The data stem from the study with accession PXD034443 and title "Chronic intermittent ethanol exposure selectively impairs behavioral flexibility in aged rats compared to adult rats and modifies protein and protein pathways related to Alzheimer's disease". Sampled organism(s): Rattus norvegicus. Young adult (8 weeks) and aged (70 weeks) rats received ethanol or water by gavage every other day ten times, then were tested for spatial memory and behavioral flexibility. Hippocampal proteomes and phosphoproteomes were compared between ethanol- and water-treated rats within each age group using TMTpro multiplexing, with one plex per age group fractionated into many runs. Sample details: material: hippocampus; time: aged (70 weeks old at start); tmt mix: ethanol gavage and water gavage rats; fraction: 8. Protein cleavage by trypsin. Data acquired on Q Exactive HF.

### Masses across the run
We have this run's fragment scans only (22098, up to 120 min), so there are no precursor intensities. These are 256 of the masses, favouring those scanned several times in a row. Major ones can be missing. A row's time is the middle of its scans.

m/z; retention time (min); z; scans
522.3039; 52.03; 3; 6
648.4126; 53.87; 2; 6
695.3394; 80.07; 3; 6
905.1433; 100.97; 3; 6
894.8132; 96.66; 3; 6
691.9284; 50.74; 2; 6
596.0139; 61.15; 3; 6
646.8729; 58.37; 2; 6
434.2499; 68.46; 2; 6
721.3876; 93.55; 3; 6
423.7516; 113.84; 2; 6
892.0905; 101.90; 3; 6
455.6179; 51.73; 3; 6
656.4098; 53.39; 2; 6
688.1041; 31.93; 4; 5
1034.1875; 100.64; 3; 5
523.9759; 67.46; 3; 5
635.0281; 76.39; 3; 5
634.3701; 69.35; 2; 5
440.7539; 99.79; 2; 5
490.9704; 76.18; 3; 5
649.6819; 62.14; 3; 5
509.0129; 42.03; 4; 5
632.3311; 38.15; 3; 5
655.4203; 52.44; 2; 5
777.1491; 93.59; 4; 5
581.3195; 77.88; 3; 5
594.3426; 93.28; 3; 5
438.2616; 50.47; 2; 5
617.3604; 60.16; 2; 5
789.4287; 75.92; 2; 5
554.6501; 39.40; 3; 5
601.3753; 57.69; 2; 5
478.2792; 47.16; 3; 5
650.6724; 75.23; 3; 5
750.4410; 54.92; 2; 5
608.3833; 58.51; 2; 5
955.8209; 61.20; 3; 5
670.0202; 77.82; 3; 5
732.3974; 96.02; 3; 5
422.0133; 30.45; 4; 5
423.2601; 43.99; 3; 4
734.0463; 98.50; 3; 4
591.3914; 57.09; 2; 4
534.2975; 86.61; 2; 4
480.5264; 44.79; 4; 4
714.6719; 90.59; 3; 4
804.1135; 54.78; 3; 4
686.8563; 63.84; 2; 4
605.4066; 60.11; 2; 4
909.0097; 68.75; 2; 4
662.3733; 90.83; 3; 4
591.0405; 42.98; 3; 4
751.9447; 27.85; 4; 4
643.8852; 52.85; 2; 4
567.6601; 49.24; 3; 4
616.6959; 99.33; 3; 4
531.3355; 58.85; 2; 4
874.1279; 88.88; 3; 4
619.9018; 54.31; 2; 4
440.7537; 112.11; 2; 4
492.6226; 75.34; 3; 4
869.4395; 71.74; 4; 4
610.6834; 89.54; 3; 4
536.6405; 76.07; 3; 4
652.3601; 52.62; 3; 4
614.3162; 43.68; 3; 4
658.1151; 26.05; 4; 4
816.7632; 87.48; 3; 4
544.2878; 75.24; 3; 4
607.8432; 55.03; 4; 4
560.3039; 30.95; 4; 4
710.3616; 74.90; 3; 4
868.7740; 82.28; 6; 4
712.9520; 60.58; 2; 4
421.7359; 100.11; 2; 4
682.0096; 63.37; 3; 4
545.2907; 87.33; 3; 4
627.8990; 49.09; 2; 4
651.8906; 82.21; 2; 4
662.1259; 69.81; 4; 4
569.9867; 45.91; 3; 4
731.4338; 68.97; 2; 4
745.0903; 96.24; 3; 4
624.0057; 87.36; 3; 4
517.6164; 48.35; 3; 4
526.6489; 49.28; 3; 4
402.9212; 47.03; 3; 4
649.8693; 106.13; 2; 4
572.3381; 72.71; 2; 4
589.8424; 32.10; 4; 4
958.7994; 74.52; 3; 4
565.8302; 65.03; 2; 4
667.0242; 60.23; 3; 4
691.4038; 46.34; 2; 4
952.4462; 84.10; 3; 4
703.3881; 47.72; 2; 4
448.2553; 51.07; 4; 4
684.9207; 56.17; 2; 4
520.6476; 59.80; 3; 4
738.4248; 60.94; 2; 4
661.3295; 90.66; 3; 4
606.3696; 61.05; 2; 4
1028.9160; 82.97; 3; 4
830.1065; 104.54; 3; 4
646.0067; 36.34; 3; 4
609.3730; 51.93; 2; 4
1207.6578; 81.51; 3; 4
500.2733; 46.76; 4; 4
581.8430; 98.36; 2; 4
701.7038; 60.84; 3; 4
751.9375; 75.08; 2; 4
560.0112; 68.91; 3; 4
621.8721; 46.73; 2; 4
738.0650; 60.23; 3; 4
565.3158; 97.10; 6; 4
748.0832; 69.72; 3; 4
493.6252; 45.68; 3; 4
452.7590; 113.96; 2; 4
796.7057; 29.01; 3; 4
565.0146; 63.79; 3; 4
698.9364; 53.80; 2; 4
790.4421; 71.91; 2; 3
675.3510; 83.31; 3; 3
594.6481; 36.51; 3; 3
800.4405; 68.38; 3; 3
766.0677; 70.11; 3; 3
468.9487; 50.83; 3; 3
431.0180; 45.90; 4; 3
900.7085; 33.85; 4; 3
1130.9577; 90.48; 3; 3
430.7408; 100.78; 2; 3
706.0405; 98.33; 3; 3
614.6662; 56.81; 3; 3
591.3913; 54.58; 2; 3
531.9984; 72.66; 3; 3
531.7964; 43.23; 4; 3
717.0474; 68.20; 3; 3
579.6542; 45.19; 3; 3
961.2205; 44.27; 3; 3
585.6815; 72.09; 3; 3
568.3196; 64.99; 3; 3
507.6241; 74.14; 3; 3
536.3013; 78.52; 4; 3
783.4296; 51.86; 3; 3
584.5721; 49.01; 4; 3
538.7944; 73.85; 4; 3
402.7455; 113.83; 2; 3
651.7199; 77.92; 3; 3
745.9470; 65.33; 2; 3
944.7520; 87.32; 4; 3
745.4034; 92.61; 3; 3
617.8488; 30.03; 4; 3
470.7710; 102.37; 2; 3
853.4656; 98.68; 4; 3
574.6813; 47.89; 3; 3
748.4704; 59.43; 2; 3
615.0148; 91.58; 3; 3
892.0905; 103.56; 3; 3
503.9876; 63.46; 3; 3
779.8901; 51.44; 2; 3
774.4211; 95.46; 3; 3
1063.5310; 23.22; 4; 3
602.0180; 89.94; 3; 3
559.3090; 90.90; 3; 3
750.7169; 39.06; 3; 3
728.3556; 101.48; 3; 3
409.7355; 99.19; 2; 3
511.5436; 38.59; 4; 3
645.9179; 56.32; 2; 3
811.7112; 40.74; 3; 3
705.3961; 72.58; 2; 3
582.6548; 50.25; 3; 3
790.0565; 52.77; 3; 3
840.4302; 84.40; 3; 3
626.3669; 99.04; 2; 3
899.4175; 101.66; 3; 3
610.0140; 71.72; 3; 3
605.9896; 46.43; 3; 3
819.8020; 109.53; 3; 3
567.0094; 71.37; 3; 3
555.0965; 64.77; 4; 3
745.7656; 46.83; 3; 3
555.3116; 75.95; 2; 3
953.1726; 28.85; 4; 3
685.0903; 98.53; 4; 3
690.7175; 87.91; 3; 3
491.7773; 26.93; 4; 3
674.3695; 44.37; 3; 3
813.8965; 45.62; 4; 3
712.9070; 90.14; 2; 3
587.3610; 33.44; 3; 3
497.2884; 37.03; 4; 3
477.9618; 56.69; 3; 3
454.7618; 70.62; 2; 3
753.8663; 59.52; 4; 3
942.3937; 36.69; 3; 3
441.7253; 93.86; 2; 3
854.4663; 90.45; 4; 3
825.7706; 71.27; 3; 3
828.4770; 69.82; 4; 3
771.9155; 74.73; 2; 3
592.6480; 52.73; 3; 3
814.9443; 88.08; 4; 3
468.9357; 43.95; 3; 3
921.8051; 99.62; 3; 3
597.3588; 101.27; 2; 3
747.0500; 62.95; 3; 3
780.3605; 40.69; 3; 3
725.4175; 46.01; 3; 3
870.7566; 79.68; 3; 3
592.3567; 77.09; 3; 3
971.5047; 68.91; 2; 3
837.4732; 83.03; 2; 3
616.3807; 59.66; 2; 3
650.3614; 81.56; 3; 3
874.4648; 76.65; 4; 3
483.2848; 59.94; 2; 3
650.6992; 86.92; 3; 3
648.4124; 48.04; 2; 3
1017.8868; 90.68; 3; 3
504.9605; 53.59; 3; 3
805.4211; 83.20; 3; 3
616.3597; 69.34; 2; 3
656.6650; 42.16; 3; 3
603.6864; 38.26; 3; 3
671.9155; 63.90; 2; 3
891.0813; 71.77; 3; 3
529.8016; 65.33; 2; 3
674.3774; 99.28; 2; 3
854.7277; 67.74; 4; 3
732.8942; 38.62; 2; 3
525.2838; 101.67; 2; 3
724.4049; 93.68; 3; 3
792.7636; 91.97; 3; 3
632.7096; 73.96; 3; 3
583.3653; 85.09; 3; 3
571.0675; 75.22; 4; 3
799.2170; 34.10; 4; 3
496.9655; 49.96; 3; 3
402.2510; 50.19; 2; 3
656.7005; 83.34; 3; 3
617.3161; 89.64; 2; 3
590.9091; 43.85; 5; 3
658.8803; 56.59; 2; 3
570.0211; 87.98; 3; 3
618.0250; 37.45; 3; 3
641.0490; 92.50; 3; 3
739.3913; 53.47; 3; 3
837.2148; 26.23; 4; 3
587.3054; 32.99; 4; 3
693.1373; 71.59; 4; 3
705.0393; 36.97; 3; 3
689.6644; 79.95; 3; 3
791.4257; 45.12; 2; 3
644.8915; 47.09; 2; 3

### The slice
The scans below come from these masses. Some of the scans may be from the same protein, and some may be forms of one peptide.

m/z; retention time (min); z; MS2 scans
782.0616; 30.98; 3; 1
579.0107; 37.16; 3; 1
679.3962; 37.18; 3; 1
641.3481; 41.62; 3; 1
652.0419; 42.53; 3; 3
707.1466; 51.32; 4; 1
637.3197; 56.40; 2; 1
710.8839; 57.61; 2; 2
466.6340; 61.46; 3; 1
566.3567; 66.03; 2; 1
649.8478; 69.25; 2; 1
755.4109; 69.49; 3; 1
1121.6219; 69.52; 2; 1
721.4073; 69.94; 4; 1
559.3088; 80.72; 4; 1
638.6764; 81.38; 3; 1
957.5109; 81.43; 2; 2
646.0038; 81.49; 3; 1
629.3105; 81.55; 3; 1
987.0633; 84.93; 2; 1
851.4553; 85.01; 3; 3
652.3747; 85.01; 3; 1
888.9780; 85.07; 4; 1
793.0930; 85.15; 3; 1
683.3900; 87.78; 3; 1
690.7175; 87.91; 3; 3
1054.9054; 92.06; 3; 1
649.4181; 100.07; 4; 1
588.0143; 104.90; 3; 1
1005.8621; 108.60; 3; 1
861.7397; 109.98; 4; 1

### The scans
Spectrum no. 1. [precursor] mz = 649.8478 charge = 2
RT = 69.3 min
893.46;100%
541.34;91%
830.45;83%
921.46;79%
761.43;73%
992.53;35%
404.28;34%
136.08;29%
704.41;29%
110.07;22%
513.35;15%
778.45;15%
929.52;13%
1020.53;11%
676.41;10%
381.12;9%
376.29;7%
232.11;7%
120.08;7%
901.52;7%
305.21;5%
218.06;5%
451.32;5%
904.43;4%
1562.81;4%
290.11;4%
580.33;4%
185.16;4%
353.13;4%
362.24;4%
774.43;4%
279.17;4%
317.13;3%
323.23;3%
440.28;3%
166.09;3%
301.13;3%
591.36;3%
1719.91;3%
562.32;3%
Ions assigned: y1 +F = 166.09, y2 +I = 279.17, b1 +(tmtpro)-V = 404.28, b2 +H = 541.34, b3 +Y = 704.41, b4 +G = 761.43, b5 +C(cam) = 921.46, b6 +V = 1020.53, a1 = 376.29, a2 = 513.35, a3 = 676.41, a5 = 893.46, a6 = 992.53, internal GC(cam) = 218.06, internal HY = 301.13, internal GC(cam)V = 317.13, internal YGC(cam) = 381.12, imm H = 110.07, imm F = 120.08, imm Y = 136.08, intact tag = 305.21
Assignment: (tmtpro)-VHYGC(cam)VIF - 0.99

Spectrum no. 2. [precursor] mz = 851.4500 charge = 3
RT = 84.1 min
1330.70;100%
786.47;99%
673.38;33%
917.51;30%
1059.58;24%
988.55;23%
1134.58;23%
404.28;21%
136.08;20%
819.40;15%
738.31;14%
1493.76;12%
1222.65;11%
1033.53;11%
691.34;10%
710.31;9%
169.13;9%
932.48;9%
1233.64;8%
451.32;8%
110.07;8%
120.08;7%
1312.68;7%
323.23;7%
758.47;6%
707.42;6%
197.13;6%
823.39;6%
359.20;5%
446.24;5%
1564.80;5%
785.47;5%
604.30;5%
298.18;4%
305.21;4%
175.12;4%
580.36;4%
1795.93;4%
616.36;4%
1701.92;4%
Ions assigned: y1 +R = 175.12, y3 +PS = 359.20, y4 +S = 446.24, y6 +SA = 604.30, y7 +S = 691.34, y8 +Q = 819.40, y9 +L = 932.48, y10 +T = 1033.53, y11 +T = 1134.58, y12 +V = 1233.64, y13 +P = 1330.70, y14 +Y = 1493.76, y15 +A = 1564.80, b1 +(tmtpro)-V = 404.28, b3 +PD = 616.36, b4 +G = 673.38, b5 +I = 786.47, b6 +M = 917.51, b7 +A = 988.55, b8 +A = 1059.58, b9 +Y = 1222.65, y13-H2O = 1312.68, a5 = 758.47, internal PV-CO = 169.13, internal PV = 197.13, internal PVT = 298.18, imm Y = 136.08, intact tag = 305.21
Assignment: (tmtpro)-VPDGIMAAYPVTTLQSSASPSR - 0.99

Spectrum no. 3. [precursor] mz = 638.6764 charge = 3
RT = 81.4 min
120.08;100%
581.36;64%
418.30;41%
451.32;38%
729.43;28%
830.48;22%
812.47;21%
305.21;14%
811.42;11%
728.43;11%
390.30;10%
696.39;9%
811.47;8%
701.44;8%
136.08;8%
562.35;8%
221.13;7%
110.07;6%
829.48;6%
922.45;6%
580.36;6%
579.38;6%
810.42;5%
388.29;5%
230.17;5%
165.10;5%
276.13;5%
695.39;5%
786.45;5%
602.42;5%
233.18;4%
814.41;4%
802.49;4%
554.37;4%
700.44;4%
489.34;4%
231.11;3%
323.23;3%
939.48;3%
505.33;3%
Ions assigned: y1 +K(tmtpro) = 451.32, y2 +E = 580.36, y3 +D = 695.39, y4 +D = 810.42, b1 +(tmtpro)-L = 418.30, b2 +Y = 581.36, b3 +F = 728.43, b4 +T = 829.48, y2-H2O = 562.35, b4-H2O = 811.47, a1 = 390.30, a3 = 700.44, internal FQ = 276.13, imm F = 120.08, imm Y = 136.08, intact tag = 305.21
Assignment: (tmtpro)-LYFTFQDDEK(tmtpro) - 0.99

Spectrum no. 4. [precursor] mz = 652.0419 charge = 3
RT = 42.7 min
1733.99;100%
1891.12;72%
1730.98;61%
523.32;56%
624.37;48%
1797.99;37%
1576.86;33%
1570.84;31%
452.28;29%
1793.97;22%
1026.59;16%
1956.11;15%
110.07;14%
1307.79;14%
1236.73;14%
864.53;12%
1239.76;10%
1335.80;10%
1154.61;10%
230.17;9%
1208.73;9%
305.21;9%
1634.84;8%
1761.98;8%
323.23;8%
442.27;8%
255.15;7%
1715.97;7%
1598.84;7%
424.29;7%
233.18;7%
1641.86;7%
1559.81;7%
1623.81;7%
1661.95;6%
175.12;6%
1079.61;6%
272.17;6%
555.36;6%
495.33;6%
Ions assigned: y1 +R = 175.12, y2 +P = 272.17, b3 +(tmtpro)-K(tmtpro)C(cam)E = 1026.59, b5 +PI = 1236.73, b6 +V = 1335.80, y2-NH3 = 255.15, y8-CH4SO = 864.53, b10-H2O = 1761.98, a5 = 1208.73, a6 = 1307.79, intact tag = 305.21
Assignment: (tmtpro)-K(tmtpro)C(cam)EPIVM(ox)TVPR - 0.90

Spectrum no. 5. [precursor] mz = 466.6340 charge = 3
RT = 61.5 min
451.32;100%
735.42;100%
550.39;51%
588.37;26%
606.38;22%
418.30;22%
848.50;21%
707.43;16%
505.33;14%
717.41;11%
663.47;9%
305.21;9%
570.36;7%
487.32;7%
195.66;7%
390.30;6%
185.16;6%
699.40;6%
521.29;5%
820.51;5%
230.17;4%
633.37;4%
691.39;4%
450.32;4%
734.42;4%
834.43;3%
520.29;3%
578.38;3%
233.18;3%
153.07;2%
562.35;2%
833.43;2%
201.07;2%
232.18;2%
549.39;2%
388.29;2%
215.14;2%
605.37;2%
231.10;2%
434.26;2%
Ions assigned: y1 +K(tmtpro) = 451.32, y2 +V = 550.39, y3 +L = 663.47, b1 +(tmtpro)-I = 418.30, b2 +S = 505.33, b3 +T = 606.38, b4 +E = 735.42, b5 +L = 848.50, b2-H2O = 487.32, b3-H2O = 588.37, b4-H2O = 717.41, a1 = 390.30, a3 = 578.38, a4 = 707.43, a5 = 820.51, internal TE = 231.10, intact tag = 305.21
Assignment: (tmtpro)-ISTELVK(tmtpro) - 0.99

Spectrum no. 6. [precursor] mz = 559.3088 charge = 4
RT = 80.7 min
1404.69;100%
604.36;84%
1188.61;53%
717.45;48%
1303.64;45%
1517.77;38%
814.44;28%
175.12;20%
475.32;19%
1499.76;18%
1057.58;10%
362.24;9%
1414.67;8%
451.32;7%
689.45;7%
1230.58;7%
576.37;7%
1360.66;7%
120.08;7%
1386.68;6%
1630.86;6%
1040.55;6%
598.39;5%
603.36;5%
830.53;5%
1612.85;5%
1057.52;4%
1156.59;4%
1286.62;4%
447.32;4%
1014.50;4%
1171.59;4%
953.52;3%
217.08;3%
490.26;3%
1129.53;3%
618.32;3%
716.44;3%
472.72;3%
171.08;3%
Ions assigned: y1 +R = 175.12, y4 +LSD = 490.26, y5 +Q = 618.32, y7 +PV = 814.44, y9 +SR = 1057.58, y10 +M = 1188.61, y11 +D = 1303.64, y12 +T = 1404.69, y13 +L = 1517.77, y14 +I = 1630.86, b1 +(tmtpro)-G = 362.24, b2 +L = 475.32, b3 +E = 604.36, b4 +I = 717.45, b5 +L = 830.53, y8-NH3 = 953.52, y9-NH3 = 1040.55, y10-NH3 = 1171.59, y11-NH3 = 1286.62, y12-H2O = 1386.68, y13-H2O = 1499.76, y14-H2O = 1612.85, a2 = 447.32, a3 = 576.37, a4 = 689.45, internal TD = 217.08
Assignment: (tmtpro)-GLEILTDMSRPVQLSDR - 0.99

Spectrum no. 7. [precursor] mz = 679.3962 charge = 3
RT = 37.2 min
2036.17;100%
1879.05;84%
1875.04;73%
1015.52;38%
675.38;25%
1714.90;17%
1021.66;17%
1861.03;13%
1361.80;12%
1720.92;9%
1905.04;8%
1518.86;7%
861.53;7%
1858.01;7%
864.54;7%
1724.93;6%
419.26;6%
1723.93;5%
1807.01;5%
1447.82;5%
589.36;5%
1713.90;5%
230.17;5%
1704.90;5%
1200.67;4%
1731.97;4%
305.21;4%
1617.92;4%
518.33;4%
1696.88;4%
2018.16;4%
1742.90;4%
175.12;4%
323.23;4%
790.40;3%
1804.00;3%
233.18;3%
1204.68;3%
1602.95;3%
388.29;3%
Ions assigned: y1 +R = 175.12, y6 = 675.38, y7 +D = 790.40, y9 +PQ = 1015.52, y10 +K(tmtpro) = 1447.82, y11 +A = 1518.86, y12 +V = 1617.92, b1 +(tmtpro)-N = 419.26, b2 +V = 518.33, b3 +A = 589.36, b4 +K(tmtpro) = 1021.66, b7 +PQD = 1361.80, b9 +LQ = 1602.95, precursor = 2036.17, intact tag = 305.21
Assignment: (tmtpro)-NVAK(tmtpro)PQDLQTTGR - 0.99

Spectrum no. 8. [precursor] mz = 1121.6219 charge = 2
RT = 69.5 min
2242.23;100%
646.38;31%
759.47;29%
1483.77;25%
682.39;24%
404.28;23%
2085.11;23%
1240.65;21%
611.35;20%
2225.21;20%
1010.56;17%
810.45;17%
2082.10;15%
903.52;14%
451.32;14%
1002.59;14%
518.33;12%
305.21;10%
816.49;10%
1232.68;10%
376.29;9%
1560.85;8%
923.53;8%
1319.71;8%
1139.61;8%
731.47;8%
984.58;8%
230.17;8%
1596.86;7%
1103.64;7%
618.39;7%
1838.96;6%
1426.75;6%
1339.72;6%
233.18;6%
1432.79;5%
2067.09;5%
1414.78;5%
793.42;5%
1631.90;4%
Ions assigned: y1 +K(tmtpro) = 451.32, y2 +C(cam) = 611.35, y3 +A = 682.39, y4 +Q = 810.45, y5 +L = 923.53, y6 +S = 1010.56, y7 +E = 1139.61, y8 +T = 1240.65, y9 +V = 1339.72, y10 +S = 1426.75, y11 +G = 1483.77, y12 +I = 1596.86, y14 +NQ = 1838.96, b1 +(tmtpro)-V = 404.28, b2 +N = 518.33, b3 +Q = 646.38, b4 +I = 759.47, b5 +G = 816.49, b6 +S = 903.52, b7 +V = 1002.59, b8 +T = 1103.64, b9 +E = 1232.68, b10 +S = 1319.71, b11 +L = 1432.79, b12 +Q = 1560.85, b13 +A = 1631.90, y4-NH3 = 793.42, b7-H2O = 984.58, b11-H2O = 1414.78, a1 = 376.29, a3 = 618.39, a4 = 731.47, precursor = 2242.23, intact tag = 305.21
Assignment: (tmtpro)-VNQIGSVTESLQAC(cam)K(tmtpro) - 0.65; alternatively (tmtpro)-VNQIGSVTESIQAC(cam)K(tmtpro) - 0.35
I/L variants: identical fragment masses.

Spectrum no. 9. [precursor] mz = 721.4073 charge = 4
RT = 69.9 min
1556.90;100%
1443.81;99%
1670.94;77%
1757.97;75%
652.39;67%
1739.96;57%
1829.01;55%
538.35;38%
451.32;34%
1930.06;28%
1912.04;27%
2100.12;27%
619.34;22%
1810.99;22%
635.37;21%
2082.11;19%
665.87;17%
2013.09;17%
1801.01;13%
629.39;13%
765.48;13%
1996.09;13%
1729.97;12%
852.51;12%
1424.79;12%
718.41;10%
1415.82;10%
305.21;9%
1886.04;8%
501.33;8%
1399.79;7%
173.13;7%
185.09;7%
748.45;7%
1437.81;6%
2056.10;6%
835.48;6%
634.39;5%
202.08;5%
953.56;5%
Ions assigned: y1 +K(tmtpro) = 451.32, y2 +S = 538.35, y3 +N = 652.39, y4 +L = 765.48, y5 +S = 852.51, y6 +T = 953.56, b2 +(tmtpro)-PV = 501.33, b3 +Q = 629.39, b9^2 = 665.87, b10 +L = 1443.81, b11 +L = 1556.90, b12 +N = 1670.94, b13 +S = 1757.97, b14 +A = 1829.01, b15 +T = 1930.06, y3-H2O = 634.39, y3-NH3 = 635.37, y4-NH3 = 748.45, y5-NH3 = 835.48, b13-H2O = 1739.96, b14-H2O = 1810.99, b15-H2O = 1912.04, b16-H2O = 2013.09, b17-H2O = 2100.12, a10 = 1415.82, a13 = 1729.97, a14 = 1801.01, internal NS = 202.08, intact tag = 305.21
Assignment: (tmtpro)-PVQLSDRETLLNSATTSLNSK(tmtpro) - 0.99

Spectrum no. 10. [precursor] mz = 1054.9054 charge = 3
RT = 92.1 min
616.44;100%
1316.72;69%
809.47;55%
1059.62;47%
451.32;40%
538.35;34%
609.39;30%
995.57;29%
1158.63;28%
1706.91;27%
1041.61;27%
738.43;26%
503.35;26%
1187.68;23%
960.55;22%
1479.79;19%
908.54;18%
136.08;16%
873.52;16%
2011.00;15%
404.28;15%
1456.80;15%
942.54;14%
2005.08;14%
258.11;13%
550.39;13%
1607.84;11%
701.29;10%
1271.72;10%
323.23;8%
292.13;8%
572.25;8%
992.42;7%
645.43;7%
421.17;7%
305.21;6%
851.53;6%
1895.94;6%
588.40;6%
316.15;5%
Ions assigned: y1 +K(tmtpro) = 451.32, y2 +S = 538.35, y3 +A = 609.39, y4 +E = 738.43, y5 +A = 809.47, y6 +V = 908.54, y7 +S = 995.57, y8 +Y = 1158.63, y9 +L = 1271.72, y11 +GQ = 1456.80, b1 +(tmtpro)-V = 404.28, b2 +V = 503.35, b3 +L = 616.44, b5 +PC(cam) = 873.52, b6 +S = 960.55, b7 +V = 1059.62, b8 +Q = 1187.68, b9 +E = 1316.72, b10 +Y = 1479.79, b11 +Q = 1607.84, b12 +V = 1706.91, b15 +GQL = 2005.08, b6-H2O = 942.54, b7-H2O = 1041.61, internal QE = 258.11, internal YQ = 292.13, internal QEY = 421.17, internal PC(cam)SVQ = 572.25, internal PC(cam)SVQE = 701.29, imm Y = 136.08, intact tag = 305.21
Assignment: (tmtpro)-VVLPC(cam)SVQEYQVGQLYSVAEASK(tmtpro) - 0.99

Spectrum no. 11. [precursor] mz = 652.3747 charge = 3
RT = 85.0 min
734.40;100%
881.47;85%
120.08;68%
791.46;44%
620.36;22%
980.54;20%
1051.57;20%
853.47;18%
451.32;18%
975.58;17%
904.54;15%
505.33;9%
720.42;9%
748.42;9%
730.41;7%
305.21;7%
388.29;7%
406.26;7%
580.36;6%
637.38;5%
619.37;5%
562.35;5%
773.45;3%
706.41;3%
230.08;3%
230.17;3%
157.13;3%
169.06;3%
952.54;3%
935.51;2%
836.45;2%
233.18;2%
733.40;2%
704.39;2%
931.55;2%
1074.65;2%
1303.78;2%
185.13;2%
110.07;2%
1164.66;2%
Ions assigned: y1 +K(tmtpro) = 451.32, y2 +E = 580.36, y3 +G = 637.38, y4 +T(-h2o) = 720.42, y5 +A = 791.46, y6 +L = 904.54, y7 +A = 975.58, y8 +V = 1074.65, b1 +(tmtpro)-T = 406.26, b2 +V = 505.33, b3 +D = 620.36, b4 +N = 734.40, b5 +F = 881.47, b6 +V = 980.54, b7 +A = 1051.57, b8 +L = 1164.66, y2-H2O = 562.35, y3-H2O = 619.37, y5-H2O = 773.45, a4 = 706.41, a5 = 853.47, a6 = 952.54, internal AL-CO = 157.13, internal AL = 185.13, internal DN = 230.08, imm F = 120.08, intact tag = 305.21
Assignment: (tmtpro)-TVDNFVALAT(-h2o)GEK(tmtpro) - 0.90

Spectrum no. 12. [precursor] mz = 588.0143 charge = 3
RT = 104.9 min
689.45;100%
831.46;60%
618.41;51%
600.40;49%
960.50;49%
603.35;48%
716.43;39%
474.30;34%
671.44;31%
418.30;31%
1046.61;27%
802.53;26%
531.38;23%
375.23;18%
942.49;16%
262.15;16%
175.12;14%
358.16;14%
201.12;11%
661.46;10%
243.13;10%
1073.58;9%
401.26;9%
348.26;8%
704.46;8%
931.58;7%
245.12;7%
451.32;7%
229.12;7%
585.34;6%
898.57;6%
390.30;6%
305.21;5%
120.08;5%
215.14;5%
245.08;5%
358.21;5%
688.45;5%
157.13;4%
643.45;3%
Ions assigned: y1 +R = 175.12, y2 +S = 262.15, y3 +L = 375.23, y4 +V = 474.30, y5 +E = 603.35, y6 +L = 716.43, y7 +D = 831.46, y8 +E = 960.50, y9 +L = 1073.58, b1 +(tmtpro)-L = 418.30, b2 +L = 531.38, b3 +S = 618.41, b4 +A = 689.45, b5 +L = 802.53, b6 +E = 931.58, b7 +D = 1046.61, y2-NH3 = 245.12, y3-NH3 = 358.21, y5-H2O = 585.34, y8-H2O = 942.49, b3-H2O = 600.40, b4-H2O = 671.44, a1 = 390.30, a4 = 661.46, internal LS = 201.12, internal LE-CO = 215.14, internal DL = 229.12, internal LE = 243.13, internal ED = 245.08, internal LED = 358.16, intact tag = 305.21
Assignment: (tmtpro)-LLSALEDLEVLSR - 0.99

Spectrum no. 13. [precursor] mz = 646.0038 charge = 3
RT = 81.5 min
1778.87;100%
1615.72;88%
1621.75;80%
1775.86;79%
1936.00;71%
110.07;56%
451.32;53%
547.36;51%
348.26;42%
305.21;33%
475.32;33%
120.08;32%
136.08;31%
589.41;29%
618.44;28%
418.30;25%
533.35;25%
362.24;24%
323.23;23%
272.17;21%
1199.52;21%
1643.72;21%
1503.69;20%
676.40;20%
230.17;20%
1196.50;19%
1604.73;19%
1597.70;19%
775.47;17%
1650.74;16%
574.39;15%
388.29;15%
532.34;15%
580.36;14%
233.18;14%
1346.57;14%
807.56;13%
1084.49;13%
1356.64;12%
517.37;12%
Ions assigned: none
Assignment: unknown

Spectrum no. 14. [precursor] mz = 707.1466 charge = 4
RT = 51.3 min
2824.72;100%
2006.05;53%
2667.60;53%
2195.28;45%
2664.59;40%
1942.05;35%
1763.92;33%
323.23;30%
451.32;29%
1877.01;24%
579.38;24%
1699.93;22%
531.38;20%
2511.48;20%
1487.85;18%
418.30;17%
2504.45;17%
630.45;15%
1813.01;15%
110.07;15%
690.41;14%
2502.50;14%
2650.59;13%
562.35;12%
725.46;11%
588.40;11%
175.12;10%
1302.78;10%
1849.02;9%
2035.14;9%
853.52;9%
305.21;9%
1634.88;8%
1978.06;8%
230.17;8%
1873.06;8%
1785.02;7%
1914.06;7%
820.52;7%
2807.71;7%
Ions assigned: none
Assignment: no reliable match

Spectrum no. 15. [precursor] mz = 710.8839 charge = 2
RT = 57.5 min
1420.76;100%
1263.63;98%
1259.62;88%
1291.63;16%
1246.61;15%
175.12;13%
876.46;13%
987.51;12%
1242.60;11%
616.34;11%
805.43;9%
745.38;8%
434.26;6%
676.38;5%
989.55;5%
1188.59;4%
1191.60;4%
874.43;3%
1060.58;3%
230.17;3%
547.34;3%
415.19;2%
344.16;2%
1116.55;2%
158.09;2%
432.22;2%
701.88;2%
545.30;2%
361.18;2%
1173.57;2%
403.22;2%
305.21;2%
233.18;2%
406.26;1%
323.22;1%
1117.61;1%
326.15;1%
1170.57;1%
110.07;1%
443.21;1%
Ions assigned: y1 +R = 175.12, y3 +GE = 361.18, y4 +A = 432.22, y5 +L = 545.30, y6 +A = 616.34, y7 +E = 745.38, y8 +E = 874.43, y9 +L = 987.51, b1 +(tmtpro)-E = 434.26, b2 +L = 547.34, b3 +E = 676.38, b4 +E = 805.43, b5 +A = 876.46, b6 +L = 989.55, b7 +A = 1060.58, b8 +G = 1117.61, y1-NH3 = 158.09, y3-NH3 = 344.16, y4-NH3 = 415.19, a1 = 406.26, precursor-H2O^2 = 701.88, precursor = 1420.76, internal LEEA = 443.21, intact tag = 305.21
Assignment: (tmtpro)-ELEEALAGER - 0.99

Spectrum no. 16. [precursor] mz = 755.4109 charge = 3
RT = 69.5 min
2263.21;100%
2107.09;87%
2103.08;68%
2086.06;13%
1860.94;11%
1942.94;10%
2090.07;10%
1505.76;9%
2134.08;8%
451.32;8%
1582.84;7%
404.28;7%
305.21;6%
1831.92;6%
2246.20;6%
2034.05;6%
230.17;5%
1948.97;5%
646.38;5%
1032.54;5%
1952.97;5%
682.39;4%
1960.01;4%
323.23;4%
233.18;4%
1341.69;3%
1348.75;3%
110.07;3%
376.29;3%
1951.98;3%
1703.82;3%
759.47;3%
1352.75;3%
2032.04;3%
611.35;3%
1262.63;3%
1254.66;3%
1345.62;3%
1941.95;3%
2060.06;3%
Ions assigned: y1 +K(tmtpro) = 451.32, y2 +C(cam) = 611.35, y3 +A = 682.39, y8 = 1262.63, y11 +GSV = 1505.76, y14 +NQI = 1860.94, b1 +(tmtpro)-V = 404.28, b3 +NQ = 646.38, b4 +I = 759.47, b9 = 1254.66, b10 +S = 1341.69, b12 +LQ = 1582.84, a1 = 376.29, intact tag = 305.21
Assignment: (tmtpro)-VNQIGSVTESLQAC(cam)K(tmtpro), carrying a sodium ion in place of a proton (+21.982 Da) at an undetermined site - 0.55; alternatively (tmtpro)-VNQIGSVTESIQAC(cam)K(tmtpro) and a sodium ion in place of a proton (+21.982 Da), position not fixed by the fragments - 0.30
I/L variants: identical fragment masses.

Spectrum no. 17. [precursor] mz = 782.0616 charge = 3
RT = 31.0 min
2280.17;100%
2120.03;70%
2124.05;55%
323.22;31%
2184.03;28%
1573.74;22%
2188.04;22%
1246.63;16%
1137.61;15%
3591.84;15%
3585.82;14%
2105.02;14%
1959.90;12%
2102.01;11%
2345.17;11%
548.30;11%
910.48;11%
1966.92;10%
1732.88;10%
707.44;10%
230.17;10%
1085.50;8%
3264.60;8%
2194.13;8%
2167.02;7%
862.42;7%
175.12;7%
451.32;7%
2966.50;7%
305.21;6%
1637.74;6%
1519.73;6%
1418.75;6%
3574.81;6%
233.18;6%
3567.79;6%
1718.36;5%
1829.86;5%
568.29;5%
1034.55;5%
Ions assigned: y1 +K(tmtpro) = 451.32, y3 +QQ = 707.44, b2 +(tmtpro)-QD = 548.30, b5 +AQD = 862.42, b8 +RLD = 1246.63, b11 +EM(ox)D = 1637.74, y6-CH4SO = 1034.55, y9-CH4SO = 1418.75, y12-CH4SO = 1732.88, b11-CH4SO = 1573.74, b13-CH4SO = 1829.86, intact tag = 305.21
Assignment: (tmtpro)-QDAQDRLDEM(ox)DQQK(tmtpro) - 0.90

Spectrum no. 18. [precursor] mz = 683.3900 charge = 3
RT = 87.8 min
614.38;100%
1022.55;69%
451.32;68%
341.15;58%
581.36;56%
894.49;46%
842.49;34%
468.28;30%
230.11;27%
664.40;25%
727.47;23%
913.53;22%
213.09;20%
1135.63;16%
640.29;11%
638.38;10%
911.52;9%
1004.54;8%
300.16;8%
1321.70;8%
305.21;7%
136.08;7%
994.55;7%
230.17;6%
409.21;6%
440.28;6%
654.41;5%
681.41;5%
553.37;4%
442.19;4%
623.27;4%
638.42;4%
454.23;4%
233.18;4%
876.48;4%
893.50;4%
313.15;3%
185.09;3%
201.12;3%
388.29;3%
Ions assigned: y1 +K(tmtpro) = 451.32, y2 +Y = 614.38, y3 +L = 727.47, y4 +D = 842.49, y5 +A = 913.53, b1 +(tmtpro)-Y = 468.28, b2 +I = 581.36, b5 +TPD = 894.49, b6 +Q = 1022.55, b7 +L = 1135.63, b9 +AD = 1321.70, b3-H2O = 664.40, b5-H2O = 876.48, b6-H2O = 1004.54, a1 = 440.28, a2 = 553.37, a3 = 654.41, a6 = 994.55, internal PD-CO = 185.09, internal PD = 213.09, internal LAD = 300.16, internal PDQ = 341.15, internal TPDQ = 442.19, internal PDQL = 454.23, internal PDQLAD = 640.29, imm Y = 136.08, intact tag = 305.21
Assignment: (tmtpro)-YITPDQLADLYK(tmtpro) - 0.99

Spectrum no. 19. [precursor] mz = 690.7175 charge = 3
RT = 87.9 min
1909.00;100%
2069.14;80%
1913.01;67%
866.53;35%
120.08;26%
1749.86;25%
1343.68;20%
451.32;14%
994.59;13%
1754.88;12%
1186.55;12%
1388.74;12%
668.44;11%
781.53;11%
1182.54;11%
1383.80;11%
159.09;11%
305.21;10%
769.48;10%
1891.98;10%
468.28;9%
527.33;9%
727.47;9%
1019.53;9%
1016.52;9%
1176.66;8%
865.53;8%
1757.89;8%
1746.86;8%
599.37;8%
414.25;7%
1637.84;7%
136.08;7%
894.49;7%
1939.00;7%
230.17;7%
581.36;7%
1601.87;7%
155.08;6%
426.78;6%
Ions assigned: y1 +K(tmtpro) = 451.32, y3 +LY = 727.47, y7 = 1176.66, y9 +PD = 1388.74, b1 +(tmtpro)-Y = 468.28, b2 +I = 581.36, b5 +TPD = 894.49, b9 = 1343.68, imm Y = 136.08, intact tag = 305.21
Assignment: (tmtpro)-YITPDQLADLYK(tmtpro) + a sodium ion in place of a proton (+21.982 Da) (site open) - 0.40; alternatively none of these - 0.60

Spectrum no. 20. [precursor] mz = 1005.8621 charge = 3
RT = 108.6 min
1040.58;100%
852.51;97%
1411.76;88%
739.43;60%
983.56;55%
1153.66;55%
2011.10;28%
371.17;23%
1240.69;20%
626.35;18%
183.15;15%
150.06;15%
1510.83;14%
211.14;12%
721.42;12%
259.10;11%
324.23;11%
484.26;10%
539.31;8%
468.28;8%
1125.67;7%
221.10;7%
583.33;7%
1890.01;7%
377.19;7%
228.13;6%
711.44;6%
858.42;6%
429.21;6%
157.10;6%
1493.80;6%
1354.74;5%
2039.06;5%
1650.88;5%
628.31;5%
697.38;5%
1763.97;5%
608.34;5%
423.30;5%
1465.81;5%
Ions assigned: y1 +M = 150.06, y2 +A = 221.10, y4 +VG = 377.19, b1 +(tmtpro)-Y = 468.28, b2 +A = 539.31, b3 +S = 626.35, b4 +I = 739.43, b5 +L = 852.51, b6 +M = 983.56, b7 +G = 1040.58, b8 +I = 1153.66, b9 +S = 1240.69, b10 +N = 1354.74, b11 +G = 1411.76, b12 +V = 1510.83, b3-H2O = 608.34, b4-H2O = 721.42, b12-NH3 = 1493.80, b14-H2O = 1650.88, b15-H2O = 1763.97, b18-H2O = 2039.06, a4 = 711.44, a8 = 1125.67, internal GV = 157.10, internal PI-CO = 183.15, internal PI = 211.14, internal VGA = 228.13, internal SNG = 259.10, internal PII = 324.23, internal C(cam)PI = 371.17, internal PIIV = 423.30, internal C(cam)PII = 484.26
Assignment: (tmtpro)-YASILMGISNGVGTLSGMVC(cam)PIIVGAM - 0.98

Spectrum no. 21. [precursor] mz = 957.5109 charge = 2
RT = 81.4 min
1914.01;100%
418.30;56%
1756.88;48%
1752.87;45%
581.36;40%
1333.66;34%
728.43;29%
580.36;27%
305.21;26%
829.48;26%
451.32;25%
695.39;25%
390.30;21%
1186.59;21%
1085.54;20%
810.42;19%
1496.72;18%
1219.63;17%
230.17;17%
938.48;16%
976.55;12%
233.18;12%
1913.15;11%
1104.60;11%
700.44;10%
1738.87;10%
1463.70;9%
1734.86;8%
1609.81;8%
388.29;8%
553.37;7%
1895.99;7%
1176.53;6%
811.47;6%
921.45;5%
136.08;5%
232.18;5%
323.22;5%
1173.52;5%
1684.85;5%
The same neutral mass as scan 3, at another charge and at about the same time. The peaks in common include that scan's b1, b2, b3, b4, y1, y2, y3 and y4.
Ions assigned: y1 +K(tmtpro) = 451.32, y2 +E = 580.36, y3 +D = 695.39, y4 +D = 810.42, y5 +Q = 938.48, y6 +F = 1085.54, y7 +T = 1186.59, y8 +F = 1333.66, y9 +Y = 1496.72, b1 +(tmtpro)-L = 418.30, b2 +Y = 581.36, b3 +F = 728.43, b4 +T = 829.48, b5 +F = 976.55, b6 +Q = 1104.60, b7 +D = 1219.63, b9 +DE = 1463.70, y5-NH3 = 921.45, b4-H2O = 811.47, a1 = 390.30, a2 = 553.37, a3 = 700.44, precursor = 1914.01, imm Y = 136.08, intact tag = 305.21
Assignment: (tmtpro)-LYFTFQDDEK(tmtpro) - 0.99

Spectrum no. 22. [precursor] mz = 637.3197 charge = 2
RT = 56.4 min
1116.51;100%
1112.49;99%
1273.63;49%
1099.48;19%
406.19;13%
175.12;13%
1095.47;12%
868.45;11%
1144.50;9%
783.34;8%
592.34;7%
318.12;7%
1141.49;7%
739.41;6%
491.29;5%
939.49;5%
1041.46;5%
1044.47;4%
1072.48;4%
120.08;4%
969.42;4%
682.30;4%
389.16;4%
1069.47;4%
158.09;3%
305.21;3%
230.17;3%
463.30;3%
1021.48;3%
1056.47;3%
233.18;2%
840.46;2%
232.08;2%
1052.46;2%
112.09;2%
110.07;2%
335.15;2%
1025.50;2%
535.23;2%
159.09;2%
Ions assigned: y1 +R = 175.12, y2 +C(cam) = 335.15, y3 +A = 406.19, y4 +E = 535.23, y5 +F = 682.30, y6 +T = 783.34, b1 +(tmtpro)-W = 491.29, b2 +T = 592.34, b3 +F = 739.41, b4 +E = 868.45, b5 +A = 939.49, y1-NH3 = 158.09, y2-NH3 = 318.12, y3-NH3 = 389.16, a1 = 463.30, a4 = 840.46, precursor = 1273.63, imm R-NH3 = 112.09, imm F = 120.08, imm W = 159.09, intact tag = 305.21
Assignment: (tmtpro)-WTFEAC(cam)R - 0.99

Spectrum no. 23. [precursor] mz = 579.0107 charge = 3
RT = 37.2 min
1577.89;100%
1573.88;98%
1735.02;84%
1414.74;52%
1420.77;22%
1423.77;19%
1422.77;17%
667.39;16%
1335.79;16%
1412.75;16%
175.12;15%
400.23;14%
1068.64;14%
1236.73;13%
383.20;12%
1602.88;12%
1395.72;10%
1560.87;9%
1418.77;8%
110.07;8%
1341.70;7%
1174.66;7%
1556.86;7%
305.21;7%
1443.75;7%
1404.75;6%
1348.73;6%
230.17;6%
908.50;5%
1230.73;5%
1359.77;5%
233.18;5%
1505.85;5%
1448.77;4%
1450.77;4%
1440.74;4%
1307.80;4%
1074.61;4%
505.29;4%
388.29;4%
Ions assigned: y1 +R = 175.12, y3 +PQ = 400.23, y6 +PAV = 667.39, y8 +MK(tmtpro) = 1230.73, y9 +E = 1359.77, b2 +(tmtpro)-AE = 505.29, b4 +MK(tmtpro) = 1068.64, b6 +PA = 1236.73, b7 +V = 1335.79, y3-NH3 = 383.20, a7 = 1307.80, precursor = 1735.02, intact tag = 305.21
Assignment: (tmtpro)-AEMK(tmtpro)PAVPQR - 0.99

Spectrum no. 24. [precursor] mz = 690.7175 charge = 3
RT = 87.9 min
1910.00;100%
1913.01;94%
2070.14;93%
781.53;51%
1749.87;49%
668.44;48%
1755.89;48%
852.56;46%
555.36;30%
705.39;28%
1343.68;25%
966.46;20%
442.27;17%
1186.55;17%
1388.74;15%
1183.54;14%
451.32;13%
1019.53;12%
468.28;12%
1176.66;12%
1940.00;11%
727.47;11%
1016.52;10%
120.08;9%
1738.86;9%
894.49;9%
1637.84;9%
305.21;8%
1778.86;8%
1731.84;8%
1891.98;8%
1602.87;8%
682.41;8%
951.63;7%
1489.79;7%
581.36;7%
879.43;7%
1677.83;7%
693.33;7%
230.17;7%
Ions assigned: none
Assignment: unassigned

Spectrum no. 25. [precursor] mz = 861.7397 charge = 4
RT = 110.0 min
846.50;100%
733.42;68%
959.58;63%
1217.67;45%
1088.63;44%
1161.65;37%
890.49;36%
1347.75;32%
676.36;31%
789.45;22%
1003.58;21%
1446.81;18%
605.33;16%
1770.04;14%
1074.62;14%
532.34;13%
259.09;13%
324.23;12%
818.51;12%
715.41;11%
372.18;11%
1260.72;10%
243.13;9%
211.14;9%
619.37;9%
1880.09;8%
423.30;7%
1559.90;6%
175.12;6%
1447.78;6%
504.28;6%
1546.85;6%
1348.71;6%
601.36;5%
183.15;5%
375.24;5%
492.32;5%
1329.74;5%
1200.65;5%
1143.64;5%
Ions assigned: y1 +R = 175.12, y3 +TV = 375.24, y4 +E = 504.28, y5 +T = 605.33, y6 +A = 676.36, y7 +L = 789.45, y8 +T = 890.49, y9 +L = 1003.58, y10 +A = 1074.62, y11 +S = 1161.65, y12 +V = 1260.72, y13 +S = 1347.75, y14 +V = 1446.81, y15 +L = 1559.90, y17 +PL = 1770.04, b3 +(tmtpro)-GGI = 532.34, b4 +S = 619.37, b5 +N = 733.42, b6 +I = 846.50, b7 +L = 959.58, b8 +E = 1088.63, b9 +E = 1217.67, b10 +M = 1348.71, b11 +V = 1447.78, b12 +V = 1546.85, y11-H2O = 1143.64, y13-H2O = 1329.74, y18-H2O = 1880.09, b4-H2O = 601.36, b5-H2O = 715.41, b9-NH3 = 1200.65, a6 = 818.51, internal PL-CO = 183.15, internal PL = 211.14, internal LE = 243.13, internal EE = 259.09, internal PLL = 324.23, internal LEE = 372.18, internal PLLV = 423.30
Assignment: (tmtpro)-GGISNILEEMVVQPLLVSVSALTLATETVR - 0.99

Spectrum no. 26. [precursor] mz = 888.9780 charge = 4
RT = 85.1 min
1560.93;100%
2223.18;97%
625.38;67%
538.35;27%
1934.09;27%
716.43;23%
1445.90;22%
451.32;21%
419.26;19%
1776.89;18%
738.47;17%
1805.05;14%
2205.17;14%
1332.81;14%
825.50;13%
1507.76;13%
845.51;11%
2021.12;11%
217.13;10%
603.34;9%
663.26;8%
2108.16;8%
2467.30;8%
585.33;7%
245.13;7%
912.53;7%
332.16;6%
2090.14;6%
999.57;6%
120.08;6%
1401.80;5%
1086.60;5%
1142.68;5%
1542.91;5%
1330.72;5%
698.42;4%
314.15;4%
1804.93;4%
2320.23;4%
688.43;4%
Ions assigned: y1 +K(tmtpro) = 451.32, y2 +S = 538.35, y3 +S = 625.38, y4 +I = 738.47, y5 +S = 825.50, y6 +S = 912.53, y7 +S = 999.57, y8 +S = 1086.60, y10 +PF = 1330.72, b1 +(tmtpro)-N = 419.26, b3 +PS = 603.34, b4 +L = 716.43, b7 +PSK(tmtpro) = 1332.81, b8 +L = 1445.90, b9 +D = 1560.93, b11 +PF = 1805.05, b12 +E = 1934.09, b13 +S = 2021.12, b14 +S = 2108.16, b15 +D = 2223.18, b16 +P = 2320.23, b17 +F = 2467.30, b3-H2O = 585.33, b4-H2O = 698.42, b9-H2O = 1542.91, b14-H2O = 2090.14, b15-H2O = 2205.17, a4 = 688.43, internal PF-CO = 217.13, internal PF = 245.13, internal PFS-H2O = 314.15, internal PFS = 332.16, internal PFESSD = 663.26, internal PSK(tmtpro)LD = 845.51, imm F = 120.08
Assignment: (tmtpro)-NPSLPSK(tmtpro)LDPFESSDPFSSSSISSK(tmtpro) - 0.99

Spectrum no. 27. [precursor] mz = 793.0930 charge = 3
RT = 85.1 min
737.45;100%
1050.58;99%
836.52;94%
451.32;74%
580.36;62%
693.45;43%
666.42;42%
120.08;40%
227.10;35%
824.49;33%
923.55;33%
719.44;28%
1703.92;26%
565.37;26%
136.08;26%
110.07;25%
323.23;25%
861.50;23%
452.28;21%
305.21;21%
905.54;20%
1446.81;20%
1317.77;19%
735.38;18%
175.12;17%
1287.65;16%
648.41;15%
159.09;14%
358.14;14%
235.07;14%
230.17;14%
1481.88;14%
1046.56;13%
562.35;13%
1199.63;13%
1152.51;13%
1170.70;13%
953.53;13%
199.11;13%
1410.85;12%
Ions assigned: y1 +K(tmtpro) = 451.32, y2 +E = 580.36, y3 +L = 693.45, y4 +M = 824.49, y5 +E = 953.53, y6 +P = 1050.58, b1 +(tmtpro)-F = 452.28, b2 +L = 565.37, b3 +T = 666.42, b4 +A = 737.45, b5 +V = 836.52, b6 +S = 923.55, b8 +M(ox)E = 1199.63, y2-H2O = 562.35, b3-H2O = 648.41, b4-H2O = 719.44, b6-H2O = 905.54, internal PE-CO = 199.11, internal PE = 227.10, internal SM(ox) = 235.07, internal PEM = 358.14, imm F = 120.08, intact tag = 305.21
Assignment: (tmtpro)-FLTAVSM(ox)EQPEMLEK(tmtpro) - 0.99

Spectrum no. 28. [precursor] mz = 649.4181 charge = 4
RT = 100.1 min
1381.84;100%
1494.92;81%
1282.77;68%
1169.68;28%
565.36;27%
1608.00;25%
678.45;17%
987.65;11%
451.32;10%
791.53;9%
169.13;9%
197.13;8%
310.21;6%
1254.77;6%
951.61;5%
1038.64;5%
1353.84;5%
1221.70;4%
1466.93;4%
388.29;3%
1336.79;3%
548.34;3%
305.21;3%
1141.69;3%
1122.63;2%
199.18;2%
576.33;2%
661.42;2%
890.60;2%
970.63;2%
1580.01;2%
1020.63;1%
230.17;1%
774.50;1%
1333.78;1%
Ions assigned: y1 +K(tmtpro) = 451.32, y2 +N = 565.36, y3 +L = 678.45, y4 +L = 791.53, y5 +V = 890.60, y6 +P = 987.65, b3 +(tmtpro)-VK(tmtpro)D = 951.61, b4 +S = 1038.64, b5 +M = 1169.68, b6 +L = 1282.77, b7 +V = 1381.84, b8 +L = 1494.92, b9 +L = 1608.00, y2-NH3 = 548.34, y3-NH3 = 661.42, y4-NH3 = 774.50, y6-NH3 = 970.63, b4-H2O = 1020.63, a5 = 1141.69, a6 = 1254.77, a7 = 1353.84, a8 = 1466.93, a9 = 1580.01, internal PV-CO = 169.13, internal PV = 197.13, internal LPV = 310.21, intact tag = 305.21
Assignment: (tmtpro)-VK(tmtpro)DSMLVLLPVLLNK(tmtpro) - 0.99

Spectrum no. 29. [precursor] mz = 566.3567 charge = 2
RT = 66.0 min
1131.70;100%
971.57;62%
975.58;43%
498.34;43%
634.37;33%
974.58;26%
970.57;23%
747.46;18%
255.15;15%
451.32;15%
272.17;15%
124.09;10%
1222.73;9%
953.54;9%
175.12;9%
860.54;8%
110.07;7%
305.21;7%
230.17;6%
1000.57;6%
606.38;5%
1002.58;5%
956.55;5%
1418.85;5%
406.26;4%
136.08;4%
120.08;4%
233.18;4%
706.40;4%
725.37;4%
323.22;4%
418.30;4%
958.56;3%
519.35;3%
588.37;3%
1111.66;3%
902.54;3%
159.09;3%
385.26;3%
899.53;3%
Ions assigned: y1 +R = 175.12, y2 +P = 272.17, y3 +I = 385.26, y4 +I = 498.34, b1 +(tmtpro)-T = 406.26, b2 +L = 519.35, b3 +D = 634.37, b4 +I = 747.46, b5 +I = 860.54, y2-NH3 = 255.15, a3 = 606.38, intact tag = 305.21
Assignment: (tmtpro)-TLDIIPR - 0.99

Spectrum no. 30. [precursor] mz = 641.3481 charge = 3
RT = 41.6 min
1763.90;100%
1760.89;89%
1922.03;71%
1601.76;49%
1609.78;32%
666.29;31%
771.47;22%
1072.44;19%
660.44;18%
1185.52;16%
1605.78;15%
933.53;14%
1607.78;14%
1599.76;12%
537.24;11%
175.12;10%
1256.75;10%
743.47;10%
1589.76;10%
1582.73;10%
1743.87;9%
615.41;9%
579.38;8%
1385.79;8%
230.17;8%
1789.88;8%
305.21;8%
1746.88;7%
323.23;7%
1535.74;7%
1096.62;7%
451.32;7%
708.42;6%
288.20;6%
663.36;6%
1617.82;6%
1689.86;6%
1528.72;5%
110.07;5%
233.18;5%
Ions assigned: y1 +R = 175.12, y4 +TC(cam)T = 537.24, y5 +E = 666.29, y9 = 1072.44, y10 +I = 1185.52, b6 = 1256.75, b7 +E = 1385.79, precursor = 1922.03, intact tag = 305.21
Assignment: (tmtpro)-K(tmtpro)IGSFDETC(cam)TR - 0.99

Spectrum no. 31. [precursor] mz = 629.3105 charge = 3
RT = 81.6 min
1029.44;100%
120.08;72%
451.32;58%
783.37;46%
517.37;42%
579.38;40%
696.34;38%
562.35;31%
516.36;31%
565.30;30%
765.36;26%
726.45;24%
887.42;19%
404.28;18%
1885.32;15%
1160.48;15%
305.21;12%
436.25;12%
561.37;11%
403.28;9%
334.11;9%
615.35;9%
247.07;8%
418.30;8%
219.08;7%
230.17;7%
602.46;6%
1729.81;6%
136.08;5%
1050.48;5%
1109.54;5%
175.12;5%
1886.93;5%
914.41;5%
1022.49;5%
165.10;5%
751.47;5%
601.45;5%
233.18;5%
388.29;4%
Ions assigned: y1 +K(tmtpro) = 451.32, y2 +Q = 579.38, y3 +F = 726.45, b1 +(tmtpro)-M = 436.25, b2 +E = 565.30, b3 +M = 696.34, b4 +S = 783.37, b5 +M = 914.41, b6 +D = 1029.44, b7 +M = 1160.48, y2-H2O = 561.37, y2-NH3 = 562.35, b4-H2O = 765.36, internal MS = 219.08, internal MD = 247.07, internal SMD = 334.11, imm F = 120.08, intact tag = 305.21
Assignment: (tmtpro)-MEMSMDMFQK(tmtpro) - 0.99

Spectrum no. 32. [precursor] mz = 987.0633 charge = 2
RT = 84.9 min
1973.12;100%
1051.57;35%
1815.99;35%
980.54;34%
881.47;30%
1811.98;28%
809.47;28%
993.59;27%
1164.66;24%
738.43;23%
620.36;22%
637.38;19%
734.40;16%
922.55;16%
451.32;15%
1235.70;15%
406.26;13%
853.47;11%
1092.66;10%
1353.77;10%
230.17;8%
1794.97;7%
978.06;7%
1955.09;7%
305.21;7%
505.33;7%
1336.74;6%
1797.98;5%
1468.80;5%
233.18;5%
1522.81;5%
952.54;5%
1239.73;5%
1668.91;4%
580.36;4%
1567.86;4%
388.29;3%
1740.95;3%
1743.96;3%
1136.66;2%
Relative to scan 11, this peptide measures about 18.01 Da heavier. The peaks in common include scan 11's b4, b5, b6, b7, b8, y1, y2 and y3. Moved by the same mass: scan 11's y4 to 738.43, y5 to 809.47, y6 to 922.55, y7 to 993.59, y8 to 1092.66.
Ions assigned: y1 +K(tmtpro) = 451.32, y2 +E = 580.36, y3 +G = 637.38, y4 +T = 738.43, y5 +A = 809.47, y6 +L = 922.55, y7 +A = 993.59, y8 +V = 1092.66, y9 +F = 1239.73, y10 +N = 1353.77, y11 +D = 1468.80, y12 +V = 1567.86, b1 +(tmtpro)-T = 406.26, b2 +V = 505.33, b3 +D = 620.36, b4 +N = 734.40, b5 +F = 881.47, b6 +V = 980.54, b7 +A = 1051.57, b8 +L = 1164.66, b9 +A = 1235.70, b10 +T = 1336.74, b12 +GE = 1522.81, a5 = 853.47, a6 = 952.54, a8 = 1136.66, precursor-H2O^2 = 978.06, precursor = 1973.12, intact tag = 305.21
Assignment: (tmtpro)-TVDNFVALATGEK(tmtpro) - 0.99

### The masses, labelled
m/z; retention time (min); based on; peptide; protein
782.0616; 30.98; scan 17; (tmtpro)-QDAQDRLDEM(ox)DQQK(tmtpro); Eps15l1
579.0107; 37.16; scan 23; (tmtpro)-AEMK(tmtpro)PAVPQR; Atg2b
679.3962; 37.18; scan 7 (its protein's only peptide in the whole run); (tmtpro)-NVAK(tmtpro)PQDLQTTGR; Zc3hav1 (rests on one peptide)
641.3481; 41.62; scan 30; (tmtpro)-K(tmtpro)IGSFDETC(cam)TR; Pdpk1
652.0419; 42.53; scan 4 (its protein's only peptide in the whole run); (tmtpro)-K(tmtpro)C(cam)EPIVM(ox)TVPR; Coro1b (or a close relative) (rests on one peptide)
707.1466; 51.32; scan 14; not assigned; -
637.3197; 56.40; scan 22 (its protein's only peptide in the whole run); (tmtpro)-WTFEAC(cam)R; Nptx1 (rests on one peptide)
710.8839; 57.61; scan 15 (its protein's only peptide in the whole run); (tmtpro)-ELEEALAGER; Lmnb2 (rests on one peptide)
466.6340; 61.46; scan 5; (tmtpro)-ISTELVK(tmtpro); Gstk1
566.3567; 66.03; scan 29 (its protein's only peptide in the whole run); (tmtpro)-TLDIIPR; Ppat (rests on one peptide)
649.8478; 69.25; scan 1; (tmtpro)-VHYGC(cam)VIF; Slc17a7 (or a close relative)
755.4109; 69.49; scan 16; (tmtpro)-VNQIGSVTESLQAC(cam)K(tmtpro) plus a sodium ion in place of a proton (+21.982 Da), site not determined (I or L uncertain); Eno1 (or a close relative)
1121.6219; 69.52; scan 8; (tmtpro)-VNQIGSVTESLQAC(cam)K(tmtpro) (I or L uncertain); Eno1 (or a close relative)
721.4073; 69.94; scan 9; (tmtpro)-PVQLSDRETLLNSATTSLNSK(tmtpro); Cct4
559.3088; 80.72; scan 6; (tmtpro)-GLEILTDMSRPVQLSDR; Cct4
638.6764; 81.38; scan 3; (tmtpro)-LYFTFQDDEK(tmtpro); Pdpk1
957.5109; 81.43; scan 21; (tmtpro)-LYFTFQDDEK(tmtpro); Pdpk1
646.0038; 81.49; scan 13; not assigned; -
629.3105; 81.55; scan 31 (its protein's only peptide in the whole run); (tmtpro)-MEMSMDMFQK(tmtpro); Ppp4r4 (rests on one peptide)
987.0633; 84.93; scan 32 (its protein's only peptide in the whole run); (tmtpro)-TVDNFVALATGEK(tmtpro); Ppib (rests on one peptide)
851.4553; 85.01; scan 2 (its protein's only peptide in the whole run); (tmtpro)-VPDGIMAAYPVTTLQSSASPSR; Lipe (rests on one peptide)
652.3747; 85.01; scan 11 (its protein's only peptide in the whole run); (tmtpro)-TVDNFVALAT(-h2o)GEK(tmtpro); Ppib (rests on one peptide)
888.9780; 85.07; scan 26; (tmtpro)-NPSLPSK(tmtpro)LDPFESSDPFSSSSISSK(tmtpro); Eps15l1
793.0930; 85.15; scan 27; (tmtpro)-FLTAVSM(ox)EQPEMLEK(tmtpro); Gstk1
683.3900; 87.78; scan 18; (tmtpro)-YITPDQLADLYK(tmtpro); Eno1
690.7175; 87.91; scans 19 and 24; (tmtpro)-YITPDQLADLYK(tmtpro) plus a sodium ion in place of a proton (+21.982 Da), site not determined (only a guess); Eno1, if the peptide is right
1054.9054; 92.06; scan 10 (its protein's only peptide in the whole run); (tmtpro)-VVLPC(cam)SVQEYQVGQLYSVAEASK(tmtpro); Pitpnb (rests on one peptide)
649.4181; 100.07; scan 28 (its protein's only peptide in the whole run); (tmtpro)-VK(tmtpro)DSMLVLLPVLLNK(tmtpro); Stxbp3 (rests on one peptide)
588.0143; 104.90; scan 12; (tmtpro)-LLSALEDLEVLSR; Med4
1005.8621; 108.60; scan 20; (tmtpro)-YASILMGISNGVGTLSGMVC(cam)PIIVGAM; Slc17a7 (or a close relative)
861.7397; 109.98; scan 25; (tmtpro)-GGISNILEEMVVQPLLVSVSALTLATETVR; Cct4

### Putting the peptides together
- Scans 1 and 20: 2 peptides of Vesicular glutamate transporter 1 (Slc17a7, Q62634). These scans cover residues 167-174 and 433-459 of its 560 residues. Each could also come from a close relative.
- Scans 3, 21 and 30: 2 peptides of 3-phosphoinositide-dependent protein kinase 1 (Pdpk1, O55173). These scans cover residues 148-157 and 176-186 of its 559 residues.
- Scans 5 and 27: 2 peptides of Glutathione S-transferase kappa 1 (Gstk1, P24473). These scans cover residues 102-116 and 159-165 of its 226 residues.
- Scans 6, 9 and 25: 3 peptides of T-complex protein 1 subunit delta (Cct4, Q7TPB1). These scans cover residues 144-174 and 498-527 of its 539 residues.
- Scans 8, 16 and 18: 2 peptides of Alpha-enolase (Eno1, P04764). These scans cover residues 270-281 and 344-358 of its 434 residues. 1 of the peptides could also come from a close relative. Scan 19 may belong here too.
- Scans 17 and 26: 2 peptides of Epidermal growth factor receptor substrate 15-like 1 (Eps15l1, A0A8I6A726). These scans cover residues 443-456 and 695-719 of its 925 residues.